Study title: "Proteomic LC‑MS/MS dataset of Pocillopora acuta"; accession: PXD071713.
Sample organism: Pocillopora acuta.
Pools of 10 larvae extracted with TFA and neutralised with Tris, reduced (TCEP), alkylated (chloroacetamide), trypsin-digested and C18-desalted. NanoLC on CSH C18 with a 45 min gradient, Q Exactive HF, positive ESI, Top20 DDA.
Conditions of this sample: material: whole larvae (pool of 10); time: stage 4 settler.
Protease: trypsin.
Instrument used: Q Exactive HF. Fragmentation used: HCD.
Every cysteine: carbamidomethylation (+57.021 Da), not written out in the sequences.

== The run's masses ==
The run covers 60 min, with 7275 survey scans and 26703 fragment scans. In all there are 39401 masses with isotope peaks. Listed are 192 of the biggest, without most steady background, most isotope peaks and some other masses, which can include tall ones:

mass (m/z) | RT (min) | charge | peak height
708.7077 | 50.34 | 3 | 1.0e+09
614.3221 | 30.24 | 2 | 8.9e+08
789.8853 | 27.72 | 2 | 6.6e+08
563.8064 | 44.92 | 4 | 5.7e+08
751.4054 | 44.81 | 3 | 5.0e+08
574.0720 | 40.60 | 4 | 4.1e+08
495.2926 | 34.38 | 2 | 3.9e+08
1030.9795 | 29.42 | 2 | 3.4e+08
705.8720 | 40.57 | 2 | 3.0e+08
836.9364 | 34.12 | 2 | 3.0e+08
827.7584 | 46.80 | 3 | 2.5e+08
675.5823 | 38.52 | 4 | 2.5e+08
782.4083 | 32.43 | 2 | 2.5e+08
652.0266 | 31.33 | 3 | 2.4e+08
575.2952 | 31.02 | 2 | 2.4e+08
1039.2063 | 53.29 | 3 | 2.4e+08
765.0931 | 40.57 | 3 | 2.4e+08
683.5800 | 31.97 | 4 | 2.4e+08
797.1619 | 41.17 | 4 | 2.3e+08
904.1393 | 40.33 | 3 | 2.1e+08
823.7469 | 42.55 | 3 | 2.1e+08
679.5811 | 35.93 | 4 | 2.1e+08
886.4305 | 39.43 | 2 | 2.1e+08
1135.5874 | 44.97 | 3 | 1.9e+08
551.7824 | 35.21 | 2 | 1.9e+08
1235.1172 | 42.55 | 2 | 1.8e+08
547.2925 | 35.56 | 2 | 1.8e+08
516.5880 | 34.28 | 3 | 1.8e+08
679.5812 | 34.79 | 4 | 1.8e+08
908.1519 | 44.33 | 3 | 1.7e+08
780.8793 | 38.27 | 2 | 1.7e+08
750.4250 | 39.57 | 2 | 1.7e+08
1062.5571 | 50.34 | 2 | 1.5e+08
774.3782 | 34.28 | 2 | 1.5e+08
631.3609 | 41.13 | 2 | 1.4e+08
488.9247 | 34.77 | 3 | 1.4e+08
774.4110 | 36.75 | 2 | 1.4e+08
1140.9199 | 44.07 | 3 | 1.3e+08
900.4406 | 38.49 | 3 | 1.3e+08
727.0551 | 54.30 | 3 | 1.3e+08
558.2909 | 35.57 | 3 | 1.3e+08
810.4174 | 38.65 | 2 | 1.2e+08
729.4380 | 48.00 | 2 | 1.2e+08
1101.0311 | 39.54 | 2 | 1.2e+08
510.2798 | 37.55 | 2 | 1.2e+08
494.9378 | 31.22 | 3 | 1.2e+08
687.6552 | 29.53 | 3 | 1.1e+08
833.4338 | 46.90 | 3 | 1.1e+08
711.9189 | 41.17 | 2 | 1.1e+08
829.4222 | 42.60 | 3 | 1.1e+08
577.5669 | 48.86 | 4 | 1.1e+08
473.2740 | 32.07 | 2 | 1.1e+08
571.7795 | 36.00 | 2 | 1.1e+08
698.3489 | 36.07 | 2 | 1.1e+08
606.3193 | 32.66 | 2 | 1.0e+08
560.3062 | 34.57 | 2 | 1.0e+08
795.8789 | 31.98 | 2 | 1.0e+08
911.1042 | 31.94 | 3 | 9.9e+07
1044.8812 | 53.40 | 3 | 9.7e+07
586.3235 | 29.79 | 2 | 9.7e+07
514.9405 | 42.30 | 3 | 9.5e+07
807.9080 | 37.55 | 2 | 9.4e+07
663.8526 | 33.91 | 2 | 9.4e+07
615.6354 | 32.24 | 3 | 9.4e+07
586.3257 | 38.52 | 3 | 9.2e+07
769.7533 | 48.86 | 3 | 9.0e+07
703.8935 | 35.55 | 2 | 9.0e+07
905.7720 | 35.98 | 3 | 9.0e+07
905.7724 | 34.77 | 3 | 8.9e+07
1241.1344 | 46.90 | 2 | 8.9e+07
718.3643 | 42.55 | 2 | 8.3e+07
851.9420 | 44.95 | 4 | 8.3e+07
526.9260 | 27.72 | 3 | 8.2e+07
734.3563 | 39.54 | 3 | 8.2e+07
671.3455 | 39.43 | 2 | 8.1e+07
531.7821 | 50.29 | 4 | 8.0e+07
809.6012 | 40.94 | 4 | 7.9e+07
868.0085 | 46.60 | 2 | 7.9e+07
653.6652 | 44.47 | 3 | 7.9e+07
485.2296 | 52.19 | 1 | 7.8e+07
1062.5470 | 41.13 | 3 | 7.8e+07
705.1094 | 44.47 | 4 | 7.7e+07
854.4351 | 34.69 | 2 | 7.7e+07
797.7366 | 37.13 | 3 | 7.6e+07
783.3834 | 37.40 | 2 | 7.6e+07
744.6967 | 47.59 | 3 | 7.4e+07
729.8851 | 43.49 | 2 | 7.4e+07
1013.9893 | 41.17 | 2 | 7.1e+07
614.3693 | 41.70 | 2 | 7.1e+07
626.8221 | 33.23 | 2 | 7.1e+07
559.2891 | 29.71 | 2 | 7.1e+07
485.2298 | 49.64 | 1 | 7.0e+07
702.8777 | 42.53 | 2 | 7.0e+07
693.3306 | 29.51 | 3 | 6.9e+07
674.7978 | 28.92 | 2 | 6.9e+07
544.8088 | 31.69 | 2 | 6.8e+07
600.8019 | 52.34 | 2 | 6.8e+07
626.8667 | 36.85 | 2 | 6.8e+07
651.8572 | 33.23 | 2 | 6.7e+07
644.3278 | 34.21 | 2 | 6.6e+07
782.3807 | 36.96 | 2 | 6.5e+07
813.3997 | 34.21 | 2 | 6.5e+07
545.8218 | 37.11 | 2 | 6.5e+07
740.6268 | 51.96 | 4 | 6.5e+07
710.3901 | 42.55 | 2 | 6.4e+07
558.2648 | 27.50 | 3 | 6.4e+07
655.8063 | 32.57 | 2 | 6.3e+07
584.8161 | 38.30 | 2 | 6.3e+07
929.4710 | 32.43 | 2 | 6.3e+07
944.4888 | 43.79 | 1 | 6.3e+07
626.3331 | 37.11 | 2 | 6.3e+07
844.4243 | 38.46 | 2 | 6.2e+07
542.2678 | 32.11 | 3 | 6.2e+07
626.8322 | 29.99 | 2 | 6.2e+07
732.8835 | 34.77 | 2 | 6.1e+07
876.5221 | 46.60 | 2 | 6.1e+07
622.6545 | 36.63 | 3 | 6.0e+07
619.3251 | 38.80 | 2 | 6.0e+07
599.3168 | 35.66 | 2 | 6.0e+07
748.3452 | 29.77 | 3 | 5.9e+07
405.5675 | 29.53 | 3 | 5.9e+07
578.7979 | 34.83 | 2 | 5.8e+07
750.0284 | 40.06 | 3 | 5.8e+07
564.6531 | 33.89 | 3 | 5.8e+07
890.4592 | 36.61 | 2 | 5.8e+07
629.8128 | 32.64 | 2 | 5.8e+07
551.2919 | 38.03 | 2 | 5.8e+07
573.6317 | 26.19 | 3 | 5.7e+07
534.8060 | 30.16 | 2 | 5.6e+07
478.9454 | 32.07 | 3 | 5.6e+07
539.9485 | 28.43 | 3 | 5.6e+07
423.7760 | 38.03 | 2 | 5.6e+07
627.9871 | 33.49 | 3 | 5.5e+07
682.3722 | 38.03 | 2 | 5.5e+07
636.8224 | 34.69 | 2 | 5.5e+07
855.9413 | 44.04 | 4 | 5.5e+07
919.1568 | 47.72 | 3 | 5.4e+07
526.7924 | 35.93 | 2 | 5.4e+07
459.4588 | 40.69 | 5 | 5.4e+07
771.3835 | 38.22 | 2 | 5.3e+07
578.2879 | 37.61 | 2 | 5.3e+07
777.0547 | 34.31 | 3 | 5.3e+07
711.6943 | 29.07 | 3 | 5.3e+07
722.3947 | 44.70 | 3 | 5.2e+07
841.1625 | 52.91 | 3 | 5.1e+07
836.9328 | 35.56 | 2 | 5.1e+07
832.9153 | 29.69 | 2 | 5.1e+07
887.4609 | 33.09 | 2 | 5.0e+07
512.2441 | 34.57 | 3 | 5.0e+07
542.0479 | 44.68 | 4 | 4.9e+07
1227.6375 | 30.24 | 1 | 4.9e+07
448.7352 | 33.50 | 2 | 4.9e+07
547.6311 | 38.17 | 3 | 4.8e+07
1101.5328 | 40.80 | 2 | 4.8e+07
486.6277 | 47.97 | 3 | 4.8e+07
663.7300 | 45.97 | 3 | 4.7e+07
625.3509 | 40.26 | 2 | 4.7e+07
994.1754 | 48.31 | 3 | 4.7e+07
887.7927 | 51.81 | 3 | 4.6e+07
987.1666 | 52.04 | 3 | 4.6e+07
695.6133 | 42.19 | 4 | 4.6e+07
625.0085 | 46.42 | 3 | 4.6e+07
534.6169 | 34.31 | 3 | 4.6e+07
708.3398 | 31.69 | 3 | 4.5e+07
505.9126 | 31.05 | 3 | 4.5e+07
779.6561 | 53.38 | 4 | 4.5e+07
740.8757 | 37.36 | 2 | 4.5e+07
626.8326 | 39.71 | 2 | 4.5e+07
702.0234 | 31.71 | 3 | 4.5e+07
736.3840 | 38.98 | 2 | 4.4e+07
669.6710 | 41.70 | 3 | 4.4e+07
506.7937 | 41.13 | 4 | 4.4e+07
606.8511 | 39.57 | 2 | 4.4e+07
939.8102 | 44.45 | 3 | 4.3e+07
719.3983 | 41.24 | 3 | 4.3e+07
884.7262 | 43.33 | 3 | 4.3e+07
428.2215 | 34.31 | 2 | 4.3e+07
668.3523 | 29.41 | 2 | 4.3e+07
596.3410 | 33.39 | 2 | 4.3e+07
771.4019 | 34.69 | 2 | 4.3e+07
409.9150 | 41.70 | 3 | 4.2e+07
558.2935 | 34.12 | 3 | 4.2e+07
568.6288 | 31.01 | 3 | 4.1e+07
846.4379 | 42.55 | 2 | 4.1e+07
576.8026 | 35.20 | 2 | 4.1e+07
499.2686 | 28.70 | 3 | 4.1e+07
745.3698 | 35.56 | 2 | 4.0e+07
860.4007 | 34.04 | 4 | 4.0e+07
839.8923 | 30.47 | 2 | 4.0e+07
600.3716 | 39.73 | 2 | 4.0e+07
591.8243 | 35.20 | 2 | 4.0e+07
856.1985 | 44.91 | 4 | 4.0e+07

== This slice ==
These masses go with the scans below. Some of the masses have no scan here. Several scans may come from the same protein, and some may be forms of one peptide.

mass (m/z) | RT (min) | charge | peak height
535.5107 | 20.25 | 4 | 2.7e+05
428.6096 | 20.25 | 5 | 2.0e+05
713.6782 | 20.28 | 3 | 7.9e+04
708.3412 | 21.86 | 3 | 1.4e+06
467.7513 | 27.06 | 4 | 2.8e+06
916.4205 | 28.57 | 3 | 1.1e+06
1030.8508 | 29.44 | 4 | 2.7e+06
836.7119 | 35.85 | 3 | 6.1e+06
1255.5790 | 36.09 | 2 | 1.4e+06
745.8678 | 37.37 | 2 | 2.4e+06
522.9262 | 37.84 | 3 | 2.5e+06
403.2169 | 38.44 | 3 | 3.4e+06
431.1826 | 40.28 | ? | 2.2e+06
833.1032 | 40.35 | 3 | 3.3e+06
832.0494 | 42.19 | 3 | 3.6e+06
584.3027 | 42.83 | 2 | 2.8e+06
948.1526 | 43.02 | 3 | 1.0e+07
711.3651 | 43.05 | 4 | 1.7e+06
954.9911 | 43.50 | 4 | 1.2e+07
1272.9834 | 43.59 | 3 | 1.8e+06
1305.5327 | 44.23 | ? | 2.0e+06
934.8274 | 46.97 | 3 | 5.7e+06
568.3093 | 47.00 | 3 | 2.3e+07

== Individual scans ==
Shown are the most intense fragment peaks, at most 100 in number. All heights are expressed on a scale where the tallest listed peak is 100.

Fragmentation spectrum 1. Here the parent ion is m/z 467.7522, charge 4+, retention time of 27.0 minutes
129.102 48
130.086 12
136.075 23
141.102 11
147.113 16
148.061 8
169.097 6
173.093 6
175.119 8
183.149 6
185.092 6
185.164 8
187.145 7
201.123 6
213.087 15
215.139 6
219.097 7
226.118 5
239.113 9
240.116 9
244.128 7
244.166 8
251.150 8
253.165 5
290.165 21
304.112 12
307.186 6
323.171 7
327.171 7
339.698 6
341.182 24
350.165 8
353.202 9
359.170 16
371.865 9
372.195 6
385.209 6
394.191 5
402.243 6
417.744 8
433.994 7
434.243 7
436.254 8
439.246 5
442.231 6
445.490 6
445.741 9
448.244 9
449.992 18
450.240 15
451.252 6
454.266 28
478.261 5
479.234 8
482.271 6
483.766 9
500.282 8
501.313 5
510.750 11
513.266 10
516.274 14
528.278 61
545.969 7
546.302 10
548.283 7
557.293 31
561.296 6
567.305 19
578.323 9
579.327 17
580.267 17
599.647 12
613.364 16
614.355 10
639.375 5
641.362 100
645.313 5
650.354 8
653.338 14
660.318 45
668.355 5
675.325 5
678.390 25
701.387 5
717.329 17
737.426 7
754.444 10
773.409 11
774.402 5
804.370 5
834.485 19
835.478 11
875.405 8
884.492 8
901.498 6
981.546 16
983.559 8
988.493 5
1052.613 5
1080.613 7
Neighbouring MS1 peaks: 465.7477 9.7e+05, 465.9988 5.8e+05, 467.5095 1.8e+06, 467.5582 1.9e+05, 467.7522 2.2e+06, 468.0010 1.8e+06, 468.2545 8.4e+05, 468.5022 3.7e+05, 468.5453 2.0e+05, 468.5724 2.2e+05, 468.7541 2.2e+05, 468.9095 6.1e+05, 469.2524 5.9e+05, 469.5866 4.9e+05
Best hit: APIRPDVVGFVHTNM[Oxidation]AK (fairly confident, 90%)
From: Large ribosomal subunit protein uL4 C-terminal domain-containing protein (pdam_00003887, A0A3M6U651, Pocillopora damicornis)
Identified fragments: 129.102: y(1)-18, 130.086: y(1)-17, 141.102: a(2), 147.113: y(1), 169.097: b(2), 201.123: y(2)-17, 240.116: y(4)^2, 327.171: y(6)-64^2, 350.165: y(6)-18^2, 359.170: y(6)^2, 449.992: y(16)^4, 450.240: y(16)^4 13C, 479.234: y(4), 510.750: y(9)^2, 516.274: y(5)-64, 567.305: y(15)^3, 580.267: y(5), 599.647: y(16)^3, 650.354: b(6), 653.338: y(6)-64, 717.329: y(6)

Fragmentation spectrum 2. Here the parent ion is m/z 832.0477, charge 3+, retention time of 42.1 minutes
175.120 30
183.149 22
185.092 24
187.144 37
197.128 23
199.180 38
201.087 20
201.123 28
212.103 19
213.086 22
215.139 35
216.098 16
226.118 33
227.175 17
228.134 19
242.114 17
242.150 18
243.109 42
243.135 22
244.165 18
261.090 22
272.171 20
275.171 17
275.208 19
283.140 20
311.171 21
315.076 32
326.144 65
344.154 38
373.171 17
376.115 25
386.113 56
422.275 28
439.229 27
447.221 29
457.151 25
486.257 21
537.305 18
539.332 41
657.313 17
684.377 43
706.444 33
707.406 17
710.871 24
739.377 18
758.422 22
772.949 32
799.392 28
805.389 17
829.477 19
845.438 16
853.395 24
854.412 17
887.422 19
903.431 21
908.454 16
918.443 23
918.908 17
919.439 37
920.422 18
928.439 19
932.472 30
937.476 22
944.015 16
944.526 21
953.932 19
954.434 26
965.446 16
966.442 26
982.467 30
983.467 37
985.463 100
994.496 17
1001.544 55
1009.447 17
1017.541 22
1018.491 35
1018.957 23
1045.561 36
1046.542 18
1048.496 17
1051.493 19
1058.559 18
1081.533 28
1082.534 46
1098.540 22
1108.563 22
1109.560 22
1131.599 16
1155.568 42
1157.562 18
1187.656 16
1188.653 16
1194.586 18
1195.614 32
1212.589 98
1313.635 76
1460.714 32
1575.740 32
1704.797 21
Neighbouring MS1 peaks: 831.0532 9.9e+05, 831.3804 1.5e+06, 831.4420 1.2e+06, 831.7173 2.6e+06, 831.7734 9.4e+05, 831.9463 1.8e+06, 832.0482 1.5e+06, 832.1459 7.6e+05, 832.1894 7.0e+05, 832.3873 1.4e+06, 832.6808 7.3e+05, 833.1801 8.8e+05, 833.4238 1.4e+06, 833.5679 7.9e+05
Best hit: GGQTIEAMEDFTGGLGEDFDFKK with an M+2 precursor (confident, 99%)
From: Calpain catalytic domain-containing protein (pdam_00019720, A0A3M6TZA6, Pocillopora damicornis)
Identified fragments: 216.098: internal TGG, 228.134: internal GGL, 243.109: b(3), 275.208: y(2), 326.144: b(4)-18, 344.154: b(4), 376.115: internal MED, 422.275: y(3), 439.229: b(5)-18, 537.305: y(4), 657.313: b(7), 684.377: y(5), 799.392: y(6), 928.439: y(7), 953.932: y(17)^2, 954.434: y(17)^2 13C, 985.463: y(8), 1009.447: y(18)-18^2, 1081.533: y(9)-17, 1082.534: y(9)-17 13C, 1098.540: y(9), 1155.568: y(10), 1194.586: y(11)-18, 1212.589: y(11), 1313.635: y(12), 1460.714: y(13), 1575.740: y(14), 1704.797: y(15)

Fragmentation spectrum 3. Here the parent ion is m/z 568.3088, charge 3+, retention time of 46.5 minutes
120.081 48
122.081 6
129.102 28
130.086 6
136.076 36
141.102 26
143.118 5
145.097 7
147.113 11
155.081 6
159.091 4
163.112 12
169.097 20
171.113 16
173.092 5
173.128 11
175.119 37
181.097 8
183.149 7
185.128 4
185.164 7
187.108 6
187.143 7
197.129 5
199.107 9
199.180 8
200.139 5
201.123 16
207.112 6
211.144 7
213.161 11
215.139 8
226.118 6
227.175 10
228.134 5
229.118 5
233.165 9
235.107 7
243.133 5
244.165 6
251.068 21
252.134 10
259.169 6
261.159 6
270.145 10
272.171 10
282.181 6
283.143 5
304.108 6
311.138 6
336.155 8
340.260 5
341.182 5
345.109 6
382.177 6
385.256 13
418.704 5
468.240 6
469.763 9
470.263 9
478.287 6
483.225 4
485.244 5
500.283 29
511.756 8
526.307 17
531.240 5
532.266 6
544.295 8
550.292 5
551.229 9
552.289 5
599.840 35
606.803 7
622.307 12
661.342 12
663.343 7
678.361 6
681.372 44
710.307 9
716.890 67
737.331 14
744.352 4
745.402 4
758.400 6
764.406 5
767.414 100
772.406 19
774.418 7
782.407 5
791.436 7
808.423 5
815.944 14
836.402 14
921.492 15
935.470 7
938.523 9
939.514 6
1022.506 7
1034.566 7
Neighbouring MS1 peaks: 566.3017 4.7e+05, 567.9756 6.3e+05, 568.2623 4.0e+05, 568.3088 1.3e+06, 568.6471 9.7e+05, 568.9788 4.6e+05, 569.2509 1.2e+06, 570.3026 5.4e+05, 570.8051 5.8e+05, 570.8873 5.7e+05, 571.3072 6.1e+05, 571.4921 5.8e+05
Best hit: none found

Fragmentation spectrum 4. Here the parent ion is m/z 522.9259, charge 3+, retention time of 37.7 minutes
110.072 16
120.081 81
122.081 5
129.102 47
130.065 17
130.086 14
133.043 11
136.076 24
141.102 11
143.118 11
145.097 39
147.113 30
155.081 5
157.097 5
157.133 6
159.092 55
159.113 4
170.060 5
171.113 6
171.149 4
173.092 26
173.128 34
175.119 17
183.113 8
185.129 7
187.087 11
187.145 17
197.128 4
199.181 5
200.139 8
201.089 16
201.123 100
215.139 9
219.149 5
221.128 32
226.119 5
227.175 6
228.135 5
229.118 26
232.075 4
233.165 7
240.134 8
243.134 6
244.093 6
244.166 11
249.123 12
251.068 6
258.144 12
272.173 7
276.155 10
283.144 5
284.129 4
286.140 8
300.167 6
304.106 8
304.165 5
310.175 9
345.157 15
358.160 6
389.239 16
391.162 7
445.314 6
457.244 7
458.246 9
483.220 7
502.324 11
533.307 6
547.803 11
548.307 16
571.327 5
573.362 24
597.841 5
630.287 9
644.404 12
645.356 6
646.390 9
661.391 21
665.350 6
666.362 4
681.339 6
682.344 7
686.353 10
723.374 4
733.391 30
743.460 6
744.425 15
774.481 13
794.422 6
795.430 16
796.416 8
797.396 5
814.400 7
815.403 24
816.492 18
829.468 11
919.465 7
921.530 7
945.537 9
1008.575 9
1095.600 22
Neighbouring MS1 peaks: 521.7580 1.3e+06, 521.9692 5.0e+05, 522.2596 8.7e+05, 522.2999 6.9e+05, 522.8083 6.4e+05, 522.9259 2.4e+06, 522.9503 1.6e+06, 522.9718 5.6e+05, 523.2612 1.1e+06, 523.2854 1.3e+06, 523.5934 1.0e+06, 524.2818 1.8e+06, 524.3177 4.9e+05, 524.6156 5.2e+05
Best hit: EKNEFWCALLEK (confident, 99%)
From: Calpain catalytic domain-containing protein (pdam_00019720, A0A3M6TZA6, Pocillopora damicornis)
Identified fragments: 120.081: imm. F, 129.102: y(1)-18, 130.086: y(1)-17, 133.043: imm. C(cam), 147.113: y(1), 159.092: imm. W, 240.134: b(2)-18, 258.144: b(2), 276.155: y(2), 345.157: internal CAL, 389.239: y(3), 391.162: internal NEF, 458.246: internal CALL, 483.220: b(4)-18, 502.324: y(4), 573.362: y(5), 630.287: b(5)-18, 733.391: y(6), 919.465: y(7)

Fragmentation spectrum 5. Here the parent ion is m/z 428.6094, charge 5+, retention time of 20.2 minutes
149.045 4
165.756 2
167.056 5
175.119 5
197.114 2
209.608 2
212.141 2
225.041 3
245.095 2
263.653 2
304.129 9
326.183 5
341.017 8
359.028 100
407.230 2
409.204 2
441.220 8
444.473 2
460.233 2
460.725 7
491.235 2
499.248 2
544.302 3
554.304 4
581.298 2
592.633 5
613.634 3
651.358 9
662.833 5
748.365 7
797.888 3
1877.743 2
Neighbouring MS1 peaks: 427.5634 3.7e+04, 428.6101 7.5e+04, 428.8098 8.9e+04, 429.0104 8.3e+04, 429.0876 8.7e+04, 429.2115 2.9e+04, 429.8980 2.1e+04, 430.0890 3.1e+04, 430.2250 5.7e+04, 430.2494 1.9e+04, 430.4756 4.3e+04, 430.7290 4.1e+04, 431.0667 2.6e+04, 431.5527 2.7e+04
Best hit: DGKPM[Oxidation]VGNYRPPCPLHER (confident, 99%)
From: carbonic anhydrase (pdam_00018578, A0A3M6UW47, Pocillopora damicornis)
Identified fragments: 175.119: y(1), 326.183: y(5)^2, 441.220: y(3), 491.235: internal GNYR, 499.248: y(12)^3, 554.304: y(4), 581.298: y(9)^2, 613.634: y(15)^3, 651.358: y(5), 662.833: y(10)^2, 748.365: y(12)^2

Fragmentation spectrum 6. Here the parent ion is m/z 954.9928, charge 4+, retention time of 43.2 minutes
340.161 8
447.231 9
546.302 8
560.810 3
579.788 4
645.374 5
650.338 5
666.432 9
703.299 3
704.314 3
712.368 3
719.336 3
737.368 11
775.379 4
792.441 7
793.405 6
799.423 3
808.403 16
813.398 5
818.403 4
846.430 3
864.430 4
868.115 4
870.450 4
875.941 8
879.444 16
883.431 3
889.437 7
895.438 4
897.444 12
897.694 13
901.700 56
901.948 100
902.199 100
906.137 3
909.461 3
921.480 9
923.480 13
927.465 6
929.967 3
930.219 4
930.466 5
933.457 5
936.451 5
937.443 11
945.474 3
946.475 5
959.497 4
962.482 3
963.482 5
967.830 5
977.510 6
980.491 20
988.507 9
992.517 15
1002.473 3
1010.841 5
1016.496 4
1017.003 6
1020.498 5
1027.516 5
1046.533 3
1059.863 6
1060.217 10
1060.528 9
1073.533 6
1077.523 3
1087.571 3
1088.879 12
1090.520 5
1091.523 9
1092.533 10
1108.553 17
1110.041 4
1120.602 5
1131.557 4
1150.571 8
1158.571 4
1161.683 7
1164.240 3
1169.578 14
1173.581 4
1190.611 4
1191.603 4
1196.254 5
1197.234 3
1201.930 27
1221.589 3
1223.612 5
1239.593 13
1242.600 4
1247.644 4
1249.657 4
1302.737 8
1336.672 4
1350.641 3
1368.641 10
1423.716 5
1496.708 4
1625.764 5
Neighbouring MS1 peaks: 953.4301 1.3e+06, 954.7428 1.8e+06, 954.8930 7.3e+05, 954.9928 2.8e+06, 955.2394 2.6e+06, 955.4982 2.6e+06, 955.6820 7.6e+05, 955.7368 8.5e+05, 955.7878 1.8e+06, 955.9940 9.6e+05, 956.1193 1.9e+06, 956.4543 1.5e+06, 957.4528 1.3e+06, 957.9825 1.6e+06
Best hit: VLPGGQSFEWLRPQELLDAQQSSEKAEFVVGGASR with an M+1 precursor (confident, 98%)
From: Calpain catalytic domain-containing protein (pdam_00019720, A0A3M6TZA6, Pocillopora damicornis)
Identified fragments: 340.161: internal PGGQ, 447.231: y(5), 546.302: y(6), 560.810: y(11)^2, 645.374: y(7), 712.368: y(14)^2, 792.441: y(8), 868.115: y(24)^3, 875.941: y(17)^2, 897.444: b(9)-18, 901.700: y(33)^4, 901.948: y(33)^4 13C, 902.199: y(33)^4 13C2, 921.480: y(9), 929.967: y(34)^4, 930.219: y(34)^4 13C, 930.466: y(34)^4 13C2, 933.457: y(18)^2, 967.830: y(26)^3, 992.517: y(10), 1010.841: y(27)^3, 1046.533: y(20)^2, 1059.863: y(28)^3, 1060.528: b(19)-17^2, 1088.879: y(29)^3, 1120.602: y(11), 1131.557: y(30)^3, 1150.571: y(31)^3, 1169.578: y(32)^3, 1201.930: y(33)^3, 1223.612: y(23)^2, 1249.657: y(12), 1336.672: y(13), 1423.716: y(14)

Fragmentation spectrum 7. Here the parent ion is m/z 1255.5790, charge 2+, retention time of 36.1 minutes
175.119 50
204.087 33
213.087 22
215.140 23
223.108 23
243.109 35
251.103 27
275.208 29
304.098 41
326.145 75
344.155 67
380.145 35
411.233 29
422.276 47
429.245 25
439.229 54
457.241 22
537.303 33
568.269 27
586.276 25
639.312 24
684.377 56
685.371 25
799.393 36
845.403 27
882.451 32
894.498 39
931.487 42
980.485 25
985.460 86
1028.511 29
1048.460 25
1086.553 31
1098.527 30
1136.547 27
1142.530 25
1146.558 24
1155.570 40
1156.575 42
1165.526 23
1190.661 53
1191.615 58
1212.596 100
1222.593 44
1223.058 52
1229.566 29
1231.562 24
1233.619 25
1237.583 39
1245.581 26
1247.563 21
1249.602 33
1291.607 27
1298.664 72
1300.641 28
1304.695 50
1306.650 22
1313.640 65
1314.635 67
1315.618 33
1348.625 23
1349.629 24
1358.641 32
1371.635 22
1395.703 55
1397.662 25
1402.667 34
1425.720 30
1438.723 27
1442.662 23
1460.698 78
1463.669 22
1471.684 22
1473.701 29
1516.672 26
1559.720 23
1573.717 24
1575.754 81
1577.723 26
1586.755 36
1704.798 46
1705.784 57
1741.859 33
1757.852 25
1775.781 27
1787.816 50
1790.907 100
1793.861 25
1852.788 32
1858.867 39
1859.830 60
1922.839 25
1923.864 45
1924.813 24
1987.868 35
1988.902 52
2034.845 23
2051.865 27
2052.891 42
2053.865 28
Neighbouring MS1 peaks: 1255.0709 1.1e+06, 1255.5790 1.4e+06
Best hit: GGQTIEAM[Oxidation]EDFTGGLGEDFDFKK with an M+2 precursor (fairly confident, 90%)
From: Calpain catalytic domain-containing protein (pdam_00019720, A0A3M6TZA6, Pocillopora damicornis)
Identified fragments: 243.109: b(3), 275.208: y(2), 326.145: b(4)-18, 344.155: b(4), 422.276: y(3), 429.245: a(5), 439.229: b(5)-18, 457.241: b(5), 537.303: y(4), 568.269: b(6)-18, 586.276: b(6), 639.312: b(7)-18, 684.377: y(5), 799.393: y(6), 985.460: y(8), 1098.527: y(9), 1155.570: y(10), 1156.575: y(10) 13C, 1212.596: y(11), 1245.581: prec-18^2, 1313.640: y(12), 1314.635: y(12) 13C, 1460.698: y(13), 1575.754: y(14), 1704.798: y(15), 1787.816: y(16)-64, 1922.839: y(17), 2034.845: y(18)-17, 2051.865: y(18)

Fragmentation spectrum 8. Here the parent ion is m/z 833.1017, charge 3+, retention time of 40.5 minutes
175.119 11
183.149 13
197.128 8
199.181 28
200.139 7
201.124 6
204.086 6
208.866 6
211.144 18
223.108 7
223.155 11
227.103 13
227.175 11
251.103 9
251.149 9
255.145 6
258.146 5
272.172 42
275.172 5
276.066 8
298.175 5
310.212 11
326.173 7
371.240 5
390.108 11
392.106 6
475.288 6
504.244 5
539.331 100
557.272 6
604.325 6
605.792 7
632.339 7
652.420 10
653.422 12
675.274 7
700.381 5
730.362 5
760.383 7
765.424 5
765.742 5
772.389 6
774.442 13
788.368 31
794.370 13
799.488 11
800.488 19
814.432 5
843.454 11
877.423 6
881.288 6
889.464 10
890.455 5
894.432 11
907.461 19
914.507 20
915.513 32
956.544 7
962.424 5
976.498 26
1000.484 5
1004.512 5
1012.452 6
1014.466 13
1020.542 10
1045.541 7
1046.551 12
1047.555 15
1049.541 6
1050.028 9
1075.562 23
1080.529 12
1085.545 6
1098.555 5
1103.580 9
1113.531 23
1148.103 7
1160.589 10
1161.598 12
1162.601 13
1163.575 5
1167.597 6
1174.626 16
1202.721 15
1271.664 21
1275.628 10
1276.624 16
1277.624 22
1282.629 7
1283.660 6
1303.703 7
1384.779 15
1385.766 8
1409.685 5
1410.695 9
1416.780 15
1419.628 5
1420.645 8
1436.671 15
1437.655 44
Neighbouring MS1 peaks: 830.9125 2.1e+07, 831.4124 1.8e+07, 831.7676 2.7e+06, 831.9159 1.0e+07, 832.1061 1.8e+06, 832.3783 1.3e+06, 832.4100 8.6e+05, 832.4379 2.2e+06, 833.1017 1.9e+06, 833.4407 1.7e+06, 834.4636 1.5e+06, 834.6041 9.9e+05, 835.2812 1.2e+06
Best hit: GHHVDEIPEVPLVVSDGIESLQK (confident, 99%)
From: Large ribosomal subunit protein uL4 C-terminal domain-containing protein (pdam_00003887, A0A3M6U651, Pocillopora damicornis)
Identified fragments: 258.146: y(2)-17, 275.172: y(2), 475.288: y(4), 557.272: b(10)^2, 604.325: y(5), 605.792: b(11)^2, 675.274: b(6), 700.381: y(6)-17, 774.442: y(7), 788.368: b(7), 889.464: y(8), 976.498: y(9), 1014.466: b(9), 1075.562: y(10), 1085.545: a(10), 1113.531: b(10), 1167.597: b(22)-17^2, 1174.626: y(11), 1384.779: y(13)
Probable co-eluting peptide: AKPVTAQQFIDTLSVFDKDNAGK, 3+, precursor 831.77. Ions: 200.139: b(2), 504.244: y(5), 632.339: y(6), 894.432: y(8), 1080.529: y(10), 1409.685: y(13)

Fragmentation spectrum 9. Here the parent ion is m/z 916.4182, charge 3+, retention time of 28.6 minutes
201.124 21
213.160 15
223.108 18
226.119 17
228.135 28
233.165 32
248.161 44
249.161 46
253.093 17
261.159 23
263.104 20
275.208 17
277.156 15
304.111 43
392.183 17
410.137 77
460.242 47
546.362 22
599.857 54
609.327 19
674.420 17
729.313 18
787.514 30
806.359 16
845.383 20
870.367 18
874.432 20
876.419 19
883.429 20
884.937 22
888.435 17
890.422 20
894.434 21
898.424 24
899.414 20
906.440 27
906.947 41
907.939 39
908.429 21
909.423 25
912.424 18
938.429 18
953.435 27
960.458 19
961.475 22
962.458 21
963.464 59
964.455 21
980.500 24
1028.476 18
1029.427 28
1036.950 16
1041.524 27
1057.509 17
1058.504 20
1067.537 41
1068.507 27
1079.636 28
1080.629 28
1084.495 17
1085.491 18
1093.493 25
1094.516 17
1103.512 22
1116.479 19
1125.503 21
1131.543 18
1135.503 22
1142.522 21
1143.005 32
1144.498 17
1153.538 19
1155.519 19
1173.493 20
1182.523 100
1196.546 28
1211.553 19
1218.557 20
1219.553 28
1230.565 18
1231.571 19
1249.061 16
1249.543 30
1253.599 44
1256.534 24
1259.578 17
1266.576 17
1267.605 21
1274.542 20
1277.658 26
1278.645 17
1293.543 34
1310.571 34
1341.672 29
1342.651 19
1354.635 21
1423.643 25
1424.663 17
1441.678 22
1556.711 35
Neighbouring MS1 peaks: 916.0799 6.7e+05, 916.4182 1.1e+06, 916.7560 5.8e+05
Best hit: IFSEHDADNSGTMDM[Oxidation]YELQSALKK with an M+1 precursor (fairly confident, 90%)
From: a variant or close relative of Calpain catalytic domain-containing protein (pdam_00019720, A0A3M6TZA6, Pocillopora damicornis)
Identified fragments: 233.165: a(2), 261.159: b(2), 275.208: y(2), 546.362: y(5), 674.420: y(6), 729.313: b(6), 787.514: y(7), 1029.427: b(9), 1103.512: y(20)-64^2, 1116.479: b(10), 1135.503: y(20)^2, 1173.493: b(11), 1256.534: b(12)-18, 1274.542: b(12), 1341.672: y(11), 1556.711: y(13)-17

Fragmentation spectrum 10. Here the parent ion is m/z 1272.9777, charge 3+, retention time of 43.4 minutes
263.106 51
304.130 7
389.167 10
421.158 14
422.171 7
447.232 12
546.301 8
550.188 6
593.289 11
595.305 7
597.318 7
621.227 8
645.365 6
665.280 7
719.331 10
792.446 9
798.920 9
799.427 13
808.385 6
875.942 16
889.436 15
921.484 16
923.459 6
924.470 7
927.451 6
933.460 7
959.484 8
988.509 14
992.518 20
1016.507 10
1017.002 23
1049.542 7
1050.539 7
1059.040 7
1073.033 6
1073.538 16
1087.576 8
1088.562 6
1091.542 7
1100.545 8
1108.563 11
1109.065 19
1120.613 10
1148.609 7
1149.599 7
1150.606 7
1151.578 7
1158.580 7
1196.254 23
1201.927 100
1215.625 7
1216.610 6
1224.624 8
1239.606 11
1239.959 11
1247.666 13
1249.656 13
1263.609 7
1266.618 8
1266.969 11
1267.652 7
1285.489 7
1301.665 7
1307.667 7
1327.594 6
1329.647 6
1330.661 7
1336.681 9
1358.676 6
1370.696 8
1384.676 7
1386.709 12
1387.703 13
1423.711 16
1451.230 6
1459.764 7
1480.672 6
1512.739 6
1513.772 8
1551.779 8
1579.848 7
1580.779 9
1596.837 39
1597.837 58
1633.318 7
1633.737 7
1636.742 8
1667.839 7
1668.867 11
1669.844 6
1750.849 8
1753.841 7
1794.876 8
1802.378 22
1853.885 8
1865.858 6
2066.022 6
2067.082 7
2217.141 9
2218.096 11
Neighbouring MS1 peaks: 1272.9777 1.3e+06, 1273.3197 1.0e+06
Best hit: VLPGGQSFEWLRPQELLDAQQSSEKAEFVVGGASR with an M+1 precursor (tentative, 45%); alternatively VLPGGQ[Deamidated]SFEWLRPQELLDAQQSSEKAEFVVGGASR (doubtful, 20%); alternatively VLPGGQSFEWLRPQ[Deamidated]ELLDAQQSSEKAEFVVGGASR (doubtful, 10%)
From: Calpain catalytic domain-containing protein (pdam_00019720, A0A3M6TZA6, Pocillopora damicornis), if the peptide is right
Identified fragments (first sequence): 447.232: y(5), 546.301: y(6), 645.365: y(7), 792.446: y(8), 875.942: y(17)^2, 921.484: y(9), 933.460: y(18)^2, 992.518: y(10), 1120.613: y(11), 1201.927: y(33)^3, 1249.656: y(12), 1266.969: prec-17^3, 1301.665: y(24)^2, 1336.681: y(13), 1370.696: b(12), 1423.711: y(14), 1451.230: y(26)^2, 1512.739: b(27)^2, 1551.779: y(15), 1580.779: y(28)-17^2, 1750.849: y(17), 1753.841: y(32)^2, 1802.378: y(33)^2

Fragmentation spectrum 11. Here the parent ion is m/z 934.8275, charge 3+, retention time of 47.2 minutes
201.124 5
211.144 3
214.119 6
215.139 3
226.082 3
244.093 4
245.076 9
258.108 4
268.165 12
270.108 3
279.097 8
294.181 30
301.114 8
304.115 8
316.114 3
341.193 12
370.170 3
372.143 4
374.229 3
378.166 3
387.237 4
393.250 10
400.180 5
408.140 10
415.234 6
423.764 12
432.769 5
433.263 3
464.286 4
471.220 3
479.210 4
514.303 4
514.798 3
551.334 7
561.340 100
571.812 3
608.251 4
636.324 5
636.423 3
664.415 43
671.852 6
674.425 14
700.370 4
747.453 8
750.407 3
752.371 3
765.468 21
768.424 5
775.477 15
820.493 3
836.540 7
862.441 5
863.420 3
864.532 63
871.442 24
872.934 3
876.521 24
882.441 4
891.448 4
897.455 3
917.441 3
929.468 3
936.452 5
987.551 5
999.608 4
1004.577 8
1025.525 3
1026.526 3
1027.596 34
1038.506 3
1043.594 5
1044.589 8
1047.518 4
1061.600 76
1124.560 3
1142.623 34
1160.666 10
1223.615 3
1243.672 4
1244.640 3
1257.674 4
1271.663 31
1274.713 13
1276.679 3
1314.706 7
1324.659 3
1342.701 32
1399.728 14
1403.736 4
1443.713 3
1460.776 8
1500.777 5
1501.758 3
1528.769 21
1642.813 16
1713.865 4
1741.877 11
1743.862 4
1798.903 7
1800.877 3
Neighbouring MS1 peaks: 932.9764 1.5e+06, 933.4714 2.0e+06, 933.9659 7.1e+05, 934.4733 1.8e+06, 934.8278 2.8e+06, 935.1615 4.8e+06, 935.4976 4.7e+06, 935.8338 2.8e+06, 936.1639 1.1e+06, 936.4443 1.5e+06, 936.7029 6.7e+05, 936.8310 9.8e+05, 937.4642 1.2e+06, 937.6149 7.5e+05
Best hit: [Acetyl]-AARPLITVYDEAGENVGQTTLPAVFK (confident, 99%)
From: Large ribosomal subunit protein uL4 C-terminal domain-containing protein (pdam_00003887, A0A3M6U651, Pocillopora damicornis)
Identified fragments: 201.124: internal TV, 211.144: internal PL, 214.119: internal NV, 215.139: internal IT, 226.082: internal EN-18, 244.093: internal EN, 245.076: internal DE, 258.108: internal EAG, 268.165: internal PAV, 279.097: internal YD, 294.181: y(2), 301.114: internal GEN, 316.114: internal DEA, 341.193: b(3), 374.229: b(7)-18^2, 378.166: internal VYD, 393.250: y(3), 400.180: internal GENV, 408.140: internal YDE, 415.234: internal PAVF, 423.764: b(8)-18^2, 432.769: b(8)^2, 464.286: y(4), 514.303: b(9)^2, 551.334: b(5), 561.340: y(5), 571.812: b(10)^2, 636.423: a(6), 664.415: b(6), 671.852: b(12)^2, 674.425: y(6), 700.370: b(13)^2, 747.453: b(7)-18, 765.468: b(7), 775.477: y(7), 836.540: a(8), 862.441: b(16)-18^2, 864.532: b(8), 871.442: b(16)^2, 876.521: y(8), 891.448: b(17)-17^2, 987.551: y(9)-17, 1004.577: y(9), 1027.596: b(9), 1043.594: y(10)-18, 1061.600: y(10), 1142.623: b(10), 1160.666: y(11), 1243.672: a(11), 1257.674: y(12)-17, 1271.663: b(11), 1274.713: y(12), 1314.706: a(12), 1342.701: b(12), 1399.728: b(13), 1460.776: y(14), 1500.777: a(14), 1528.769: b(14), 1642.813: b(15), 1741.877: b(16), 1798.903: b(17)

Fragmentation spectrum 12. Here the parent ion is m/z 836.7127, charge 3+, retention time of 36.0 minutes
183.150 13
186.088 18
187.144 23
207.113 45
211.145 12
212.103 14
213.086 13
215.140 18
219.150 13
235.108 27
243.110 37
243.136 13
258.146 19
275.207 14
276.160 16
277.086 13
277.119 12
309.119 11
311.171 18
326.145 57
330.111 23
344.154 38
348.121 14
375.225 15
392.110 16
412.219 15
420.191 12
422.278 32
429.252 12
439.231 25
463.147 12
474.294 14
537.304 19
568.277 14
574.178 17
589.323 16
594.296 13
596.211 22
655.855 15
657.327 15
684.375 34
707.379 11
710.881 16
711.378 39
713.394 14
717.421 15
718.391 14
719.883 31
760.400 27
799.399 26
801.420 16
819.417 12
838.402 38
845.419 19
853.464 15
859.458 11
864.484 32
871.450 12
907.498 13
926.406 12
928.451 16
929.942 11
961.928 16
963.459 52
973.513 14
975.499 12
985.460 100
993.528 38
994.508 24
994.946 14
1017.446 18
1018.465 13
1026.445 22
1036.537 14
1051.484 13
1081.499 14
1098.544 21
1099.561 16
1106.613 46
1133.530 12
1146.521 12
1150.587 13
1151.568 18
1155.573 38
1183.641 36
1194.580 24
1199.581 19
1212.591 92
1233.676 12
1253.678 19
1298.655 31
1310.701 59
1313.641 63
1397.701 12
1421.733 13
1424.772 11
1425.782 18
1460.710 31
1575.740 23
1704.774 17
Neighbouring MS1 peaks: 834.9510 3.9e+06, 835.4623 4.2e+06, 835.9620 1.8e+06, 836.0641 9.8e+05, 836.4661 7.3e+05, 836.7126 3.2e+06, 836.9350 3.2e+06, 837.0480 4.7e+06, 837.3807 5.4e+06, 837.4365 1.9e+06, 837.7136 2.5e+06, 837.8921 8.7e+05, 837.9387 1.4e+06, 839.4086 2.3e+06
Best hit: GGQTIEAM[Oxidation]EDFTGGLGEDFDFKK (confident, 99%)
From: Calpain catalytic domain-containing protein (pdam_00019720, A0A3M6TZA6, Pocillopora damicornis)
Identified fragments: 243.110: b(3), 275.207: y(2), 326.145: b(4)-18, 330.111: internal EAM[Oxidation]-18, 344.154: b(4), 348.121: internal EAM[Oxidation], 392.110: internal M[Oxidation]ED, 422.278: y(3), 439.231: b(5)-18, 463.147: internal AM[Oxidation]ED, 537.304: y(4), 568.277: b(6)-18, 657.327: b(7), 684.375: y(5), 799.399: y(6), 926.406: y(16)^2, 928.451: y(7), 961.928: y(17)^2, 985.460: y(8), 1017.446: y(18)-18^2, 1026.445: y(18)^2, 1098.544: y(9), 1133.530: y(20)^2, 1155.573: y(10), 1194.580: y(11)-18, 1212.591: y(11), 1313.641: y(12), 1460.710: y(13), 1575.740: y(14), 1704.774: y(15)

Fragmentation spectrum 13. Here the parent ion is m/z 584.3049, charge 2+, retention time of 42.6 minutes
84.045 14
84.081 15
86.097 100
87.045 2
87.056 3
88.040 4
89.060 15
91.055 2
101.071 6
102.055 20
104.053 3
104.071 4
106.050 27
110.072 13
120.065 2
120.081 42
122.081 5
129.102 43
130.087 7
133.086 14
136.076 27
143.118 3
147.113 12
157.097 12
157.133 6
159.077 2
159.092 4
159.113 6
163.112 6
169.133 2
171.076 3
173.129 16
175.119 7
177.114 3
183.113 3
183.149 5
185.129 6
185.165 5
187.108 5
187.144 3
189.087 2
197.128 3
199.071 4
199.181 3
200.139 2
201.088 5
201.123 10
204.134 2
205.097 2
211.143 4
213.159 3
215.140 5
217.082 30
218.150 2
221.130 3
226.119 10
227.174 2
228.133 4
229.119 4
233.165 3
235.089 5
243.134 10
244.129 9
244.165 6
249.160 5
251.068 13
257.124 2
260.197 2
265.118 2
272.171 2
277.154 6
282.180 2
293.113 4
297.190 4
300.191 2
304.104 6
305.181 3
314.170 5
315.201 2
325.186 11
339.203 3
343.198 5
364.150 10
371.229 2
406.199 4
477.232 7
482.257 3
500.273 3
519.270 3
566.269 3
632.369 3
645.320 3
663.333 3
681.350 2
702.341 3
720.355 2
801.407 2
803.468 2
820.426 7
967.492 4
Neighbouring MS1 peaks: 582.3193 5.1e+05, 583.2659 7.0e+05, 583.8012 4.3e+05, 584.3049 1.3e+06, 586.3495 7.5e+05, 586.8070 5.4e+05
Best hit: SLFGMLDVTGK (confident, 99%)
From: EF-hand domain-containing protein (pdam_00007521, A0A3M6TGI6, Pocillopora damicornis)
Identified fragments: 84.081: imm. K-17, 86.097: imm. L/I, 88.040: imm. D, 104.053: imm. M, 120.081: imm. F, 129.102: y(1)-18, 130.087: y(1)-17, 147.113: y(1), 173.129: a(2), 183.113: b(2)-18, 187.108: y(2)-17, 201.123: b(2), 204.134: y(2), 305.181: y(3), 632.369: y(6), 820.426: y(8), 967.492: y(9)

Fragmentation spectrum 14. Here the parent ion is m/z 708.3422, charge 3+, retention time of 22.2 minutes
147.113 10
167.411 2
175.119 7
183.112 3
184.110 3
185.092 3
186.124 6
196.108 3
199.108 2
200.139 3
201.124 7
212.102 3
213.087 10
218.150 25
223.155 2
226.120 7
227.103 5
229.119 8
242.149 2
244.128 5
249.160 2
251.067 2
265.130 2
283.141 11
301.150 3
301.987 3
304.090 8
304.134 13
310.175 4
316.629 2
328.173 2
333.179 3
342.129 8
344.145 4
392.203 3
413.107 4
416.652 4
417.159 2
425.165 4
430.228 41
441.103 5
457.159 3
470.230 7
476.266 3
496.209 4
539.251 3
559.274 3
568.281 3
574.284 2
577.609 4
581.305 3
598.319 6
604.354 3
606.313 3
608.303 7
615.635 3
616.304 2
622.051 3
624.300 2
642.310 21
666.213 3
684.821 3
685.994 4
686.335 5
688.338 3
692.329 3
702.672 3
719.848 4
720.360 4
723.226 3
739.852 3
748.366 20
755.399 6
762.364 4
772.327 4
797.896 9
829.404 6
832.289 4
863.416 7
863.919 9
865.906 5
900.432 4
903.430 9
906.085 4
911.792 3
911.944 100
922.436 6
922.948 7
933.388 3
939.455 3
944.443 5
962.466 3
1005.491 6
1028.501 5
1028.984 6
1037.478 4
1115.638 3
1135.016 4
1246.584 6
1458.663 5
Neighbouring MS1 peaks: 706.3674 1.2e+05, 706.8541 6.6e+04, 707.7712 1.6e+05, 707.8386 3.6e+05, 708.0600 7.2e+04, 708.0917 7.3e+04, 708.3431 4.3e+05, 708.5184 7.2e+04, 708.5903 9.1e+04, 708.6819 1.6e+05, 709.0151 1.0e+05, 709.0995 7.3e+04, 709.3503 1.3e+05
Compared with scan 5, this peptide measures about 16.01 Da lighter. Recurring here: that scan's y(1), y(9)^2 and y(12)^2.
Best hit: DGKPMVGNYRPPCPLHER (fairly confident, 90%)
From: carbonic anhydrase (pdam_00018578, A0A3M6UW47, Pocillopora damicornis)
Identified fragments: 175.119: y(1), 265.130: b(5)^2, 283.141: b(3)-18, 301.150: b(3), 581.305: y(9)^2, 608.303: b(11)^2, 702.672: prec-17^3, 719.848: y(11)^2, 739.852: y(12)-17^2, 748.366: y(12)^2, 797.896: y(13)^2, 863.416: y(14)^2, 863.919: y(14)^2 13C, 903.430: y(15)-17^2, 911.944: y(15)^2, 944.443: b(9)-18, 1005.491: y(8)
Probable co-eluting peptide: IDDPEDKKPEDWDKPQHIPDPDAK, 4+, precursor 707.84. Ions: 147.113: y(1), 218.150: y(2), 229.119: b(2), 333.179: y(3), 344.145: b(3), 430.228: y(4), 642.310: y(6)

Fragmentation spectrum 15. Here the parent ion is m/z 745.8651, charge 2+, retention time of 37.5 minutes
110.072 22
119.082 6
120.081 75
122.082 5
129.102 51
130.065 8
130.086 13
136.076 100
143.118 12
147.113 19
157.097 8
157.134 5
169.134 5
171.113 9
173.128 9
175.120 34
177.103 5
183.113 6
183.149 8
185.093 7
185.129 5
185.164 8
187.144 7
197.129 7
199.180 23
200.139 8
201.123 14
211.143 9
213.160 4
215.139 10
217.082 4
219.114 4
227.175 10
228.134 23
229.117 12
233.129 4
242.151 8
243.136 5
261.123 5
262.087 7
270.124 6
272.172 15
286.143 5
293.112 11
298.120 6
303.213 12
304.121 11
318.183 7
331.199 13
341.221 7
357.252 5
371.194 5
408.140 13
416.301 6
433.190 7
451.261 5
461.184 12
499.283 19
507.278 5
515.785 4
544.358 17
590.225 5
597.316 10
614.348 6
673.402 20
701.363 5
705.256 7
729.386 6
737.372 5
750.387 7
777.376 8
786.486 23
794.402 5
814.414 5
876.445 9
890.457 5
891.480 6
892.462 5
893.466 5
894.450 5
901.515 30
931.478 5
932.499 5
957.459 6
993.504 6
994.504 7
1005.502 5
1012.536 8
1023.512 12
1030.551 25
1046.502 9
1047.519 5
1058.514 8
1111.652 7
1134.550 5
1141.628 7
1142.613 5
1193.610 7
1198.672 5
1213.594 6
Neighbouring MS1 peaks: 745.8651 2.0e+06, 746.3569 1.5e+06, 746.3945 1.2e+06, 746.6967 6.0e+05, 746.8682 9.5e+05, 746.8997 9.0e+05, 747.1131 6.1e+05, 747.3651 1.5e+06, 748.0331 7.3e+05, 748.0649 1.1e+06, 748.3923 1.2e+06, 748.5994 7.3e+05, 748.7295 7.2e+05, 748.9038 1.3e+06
Best hit: [Gln->pyro-Glu]-QWYEDLEQIKR (confident, 99%)
From: Calpain catalytic domain-containing protein (pdam_00019720, A0A3M6TZA6, Pocillopora damicornis)
Identified fragments: 136.076: imm. Y, 175.120: y(1), 270.124: a(2), 298.120: b(2), 303.213: y(2), 371.194: internal LEQ, 408.140: internal YED, 416.301: y(3), 433.190: a(3), 451.261: y(7)^2, 461.184: b(3), 515.785: y(8)^2, 544.358: y(4), 590.225: b(4), 597.316: y(9)^2, 673.402: y(5), 705.256: b(5), 786.486: y(6), 901.515: y(7), 1012.536: y(8)-18, 1030.551: y(8), 1193.610: y(9)

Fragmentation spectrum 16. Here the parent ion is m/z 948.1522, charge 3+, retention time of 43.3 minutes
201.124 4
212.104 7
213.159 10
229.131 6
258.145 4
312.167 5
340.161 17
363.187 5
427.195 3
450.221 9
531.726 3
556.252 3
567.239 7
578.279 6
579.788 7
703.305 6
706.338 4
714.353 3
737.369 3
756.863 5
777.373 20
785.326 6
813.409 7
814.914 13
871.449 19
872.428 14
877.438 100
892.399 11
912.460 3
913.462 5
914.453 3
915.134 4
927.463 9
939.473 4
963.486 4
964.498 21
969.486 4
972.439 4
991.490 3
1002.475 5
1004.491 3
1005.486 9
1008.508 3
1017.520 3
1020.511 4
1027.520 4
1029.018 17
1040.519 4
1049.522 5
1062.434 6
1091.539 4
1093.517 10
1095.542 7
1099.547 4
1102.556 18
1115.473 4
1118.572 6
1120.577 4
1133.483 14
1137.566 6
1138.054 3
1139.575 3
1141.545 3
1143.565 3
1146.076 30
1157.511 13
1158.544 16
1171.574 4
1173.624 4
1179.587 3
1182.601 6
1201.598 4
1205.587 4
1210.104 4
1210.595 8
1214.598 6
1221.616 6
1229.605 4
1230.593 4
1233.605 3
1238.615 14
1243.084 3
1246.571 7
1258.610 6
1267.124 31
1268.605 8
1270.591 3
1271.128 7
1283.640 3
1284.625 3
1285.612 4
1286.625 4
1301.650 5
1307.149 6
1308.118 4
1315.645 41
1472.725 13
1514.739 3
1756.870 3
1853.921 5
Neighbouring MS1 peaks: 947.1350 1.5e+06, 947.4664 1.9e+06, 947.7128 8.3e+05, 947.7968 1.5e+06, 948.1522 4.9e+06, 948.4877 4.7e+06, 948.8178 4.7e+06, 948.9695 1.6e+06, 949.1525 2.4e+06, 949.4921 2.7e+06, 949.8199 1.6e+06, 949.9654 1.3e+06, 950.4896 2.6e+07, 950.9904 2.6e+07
Best hit: VLPGGQSFEWLRPQELLDAQQSSEK (confident, 99%)
From: Calpain catalytic domain-containing protein (pdam_00019720, A0A3M6TZA6, Pocillopora damicornis)
Identified fragments: 212.104: internal PGG, 213.159: b(2), 258.145: y(2)-18, 340.161: internal PGGQ, 363.187: y(3), 427.195: internal PGGQS, 450.221: y(4), 578.279: y(5), 706.338: y(6), 777.373: y(7), 814.914: y(14)^2, 871.449: y(15)^2, 877.438: y(23)^3, 892.399: y(8), 915.134: y(24)^3, 964.498: y(16)^2, 1005.486: y(9), 1020.511: y(17)-17^2, 1029.018: y(17)^2, 1102.556: y(18)^2, 1118.572: y(10), 1137.566: y(19)-17^2, 1146.076: y(19)^2, 1201.598: y(20)-17^2, 1210.104: y(20)^2, 1229.605: y(11)-18, 1230.593: y(11)-17, 1238.615: y(21)^2, 1258.610: y(22)-17^2, 1267.124: y(22)^2, 1307.149: y(23)-17^2, 1315.645: y(23)^2, 1472.725: y(13)

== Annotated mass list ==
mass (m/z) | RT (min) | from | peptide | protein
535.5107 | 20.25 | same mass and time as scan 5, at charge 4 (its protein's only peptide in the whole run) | DGKPM[Oxidation]VGNYRPPCPLHER | carbonic anhydrase (A0A3M6UW47) (rests on one peptide)
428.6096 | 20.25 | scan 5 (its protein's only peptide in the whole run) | DGKPM[Oxidation]VGNYRPPCPLHER | carbonic anhydrase (A0A3M6UW47) (rests on one peptide)
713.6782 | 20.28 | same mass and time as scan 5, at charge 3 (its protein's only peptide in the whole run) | DGKPM[Oxidation]VGNYRPPCPLHER | carbonic anhydrase (A0A3M6UW47) (rests on one peptide)
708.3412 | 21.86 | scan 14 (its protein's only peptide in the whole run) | DGKPMVGNYRPPCPLHER | carbonic anhydrase (A0A3M6UW47) (rests on one peptide)
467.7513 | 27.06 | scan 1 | APIRPDVVGFVHTNM[Oxidation]AK | Large ribosomal subunit protein uL4 C-terminal domain-containing protein (A0A3M6U651)
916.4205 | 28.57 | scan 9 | IFSEHDADNSGTMDM[Oxidation]YELQSALKK with an M+1 precursor | a variant or close relative of Calpain catalytic domain-containing protein (A0A3M6TZA6)
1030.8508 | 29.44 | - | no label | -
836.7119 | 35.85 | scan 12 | GGQTIEAM[Oxidation]EDFTGGLGEDFDFKK | Calpain catalytic domain-containing protein (A0A3M6TZA6)
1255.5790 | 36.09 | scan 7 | GGQTIEAM[Oxidation]EDFTGGLGEDFDFKK with an M+2 precursor | Calpain catalytic domain-containing protein (A0A3M6TZA6)
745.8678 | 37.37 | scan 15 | [Gln->pyro-Glu]-QWYEDLEQIKR | Calpain catalytic domain-containing protein (A0A3M6TZA6)
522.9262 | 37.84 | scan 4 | EKNEFWCALLEK | Calpain catalytic domain-containing protein (A0A3M6TZA6)
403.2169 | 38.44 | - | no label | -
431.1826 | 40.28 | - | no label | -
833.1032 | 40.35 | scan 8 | GHHVDEIPEVPLVVSDGIESLQK | Large ribosomal subunit protein uL4 C-terminal domain-containing protein (A0A3M6U651)
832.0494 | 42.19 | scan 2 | GGQTIEAMEDFTGGLGEDFDFKK with an M+2 precursor | Calpain catalytic domain-containing protein (A0A3M6TZA6)
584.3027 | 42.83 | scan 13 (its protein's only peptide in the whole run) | SLFGMLDVTGK | EF-hand domain-containing protein (A0A3M6TGI6) (rests on one peptide)
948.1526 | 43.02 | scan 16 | VLPGGQSFEWLRPQELLDAQQSSEK | Calpain catalytic domain-containing protein (A0A3M6TZA6)
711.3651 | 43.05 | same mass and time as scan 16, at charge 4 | VLPGGQSFEWLRPQELLDAQQSSEK | Calpain catalytic domain-containing protein (A0A3M6TZA6)
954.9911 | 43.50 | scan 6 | VLPGGQSFEWLRPQELLDAQQSSEKAEFVVGGASR with an M+1 precursor | Calpain catalytic domain-containing protein (A0A3M6TZA6)
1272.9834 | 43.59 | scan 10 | VLPGGQSFEWLRPQELLDAQQSSEKAEFVVGGASR with an M+1 precursor (only a guess) | Calpain catalytic domain-containing protein (A0A3M6TZA6), if the peptide is right
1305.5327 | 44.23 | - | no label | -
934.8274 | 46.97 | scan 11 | [Acetyl]-AARPLITVYDEAGENVGQTTLPAVFK | Large ribosomal subunit protein uL4 C-terminal domain-containing protein (A0A3M6U651)
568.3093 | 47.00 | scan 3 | no label | -

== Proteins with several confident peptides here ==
- Scans 1, 8 and 11: 3 peptides of Large ribosomal subunit protein uL4 C-terminal domain-containing protein (pdam_00003887, A0A3M6U651, Pocillopora damicornis). These scans cover residues 1-43 and 138-160 of its 359 residues.
- Scans 2, 4, 6, 7, 9, 12, 15 and 16: 6 peptides of Calpain catalytic domain-containing protein (pdam_00019720, A0A3M6TZA6, Pocillopora damicornis) or of its close relatives. Scan 10 may belong here too.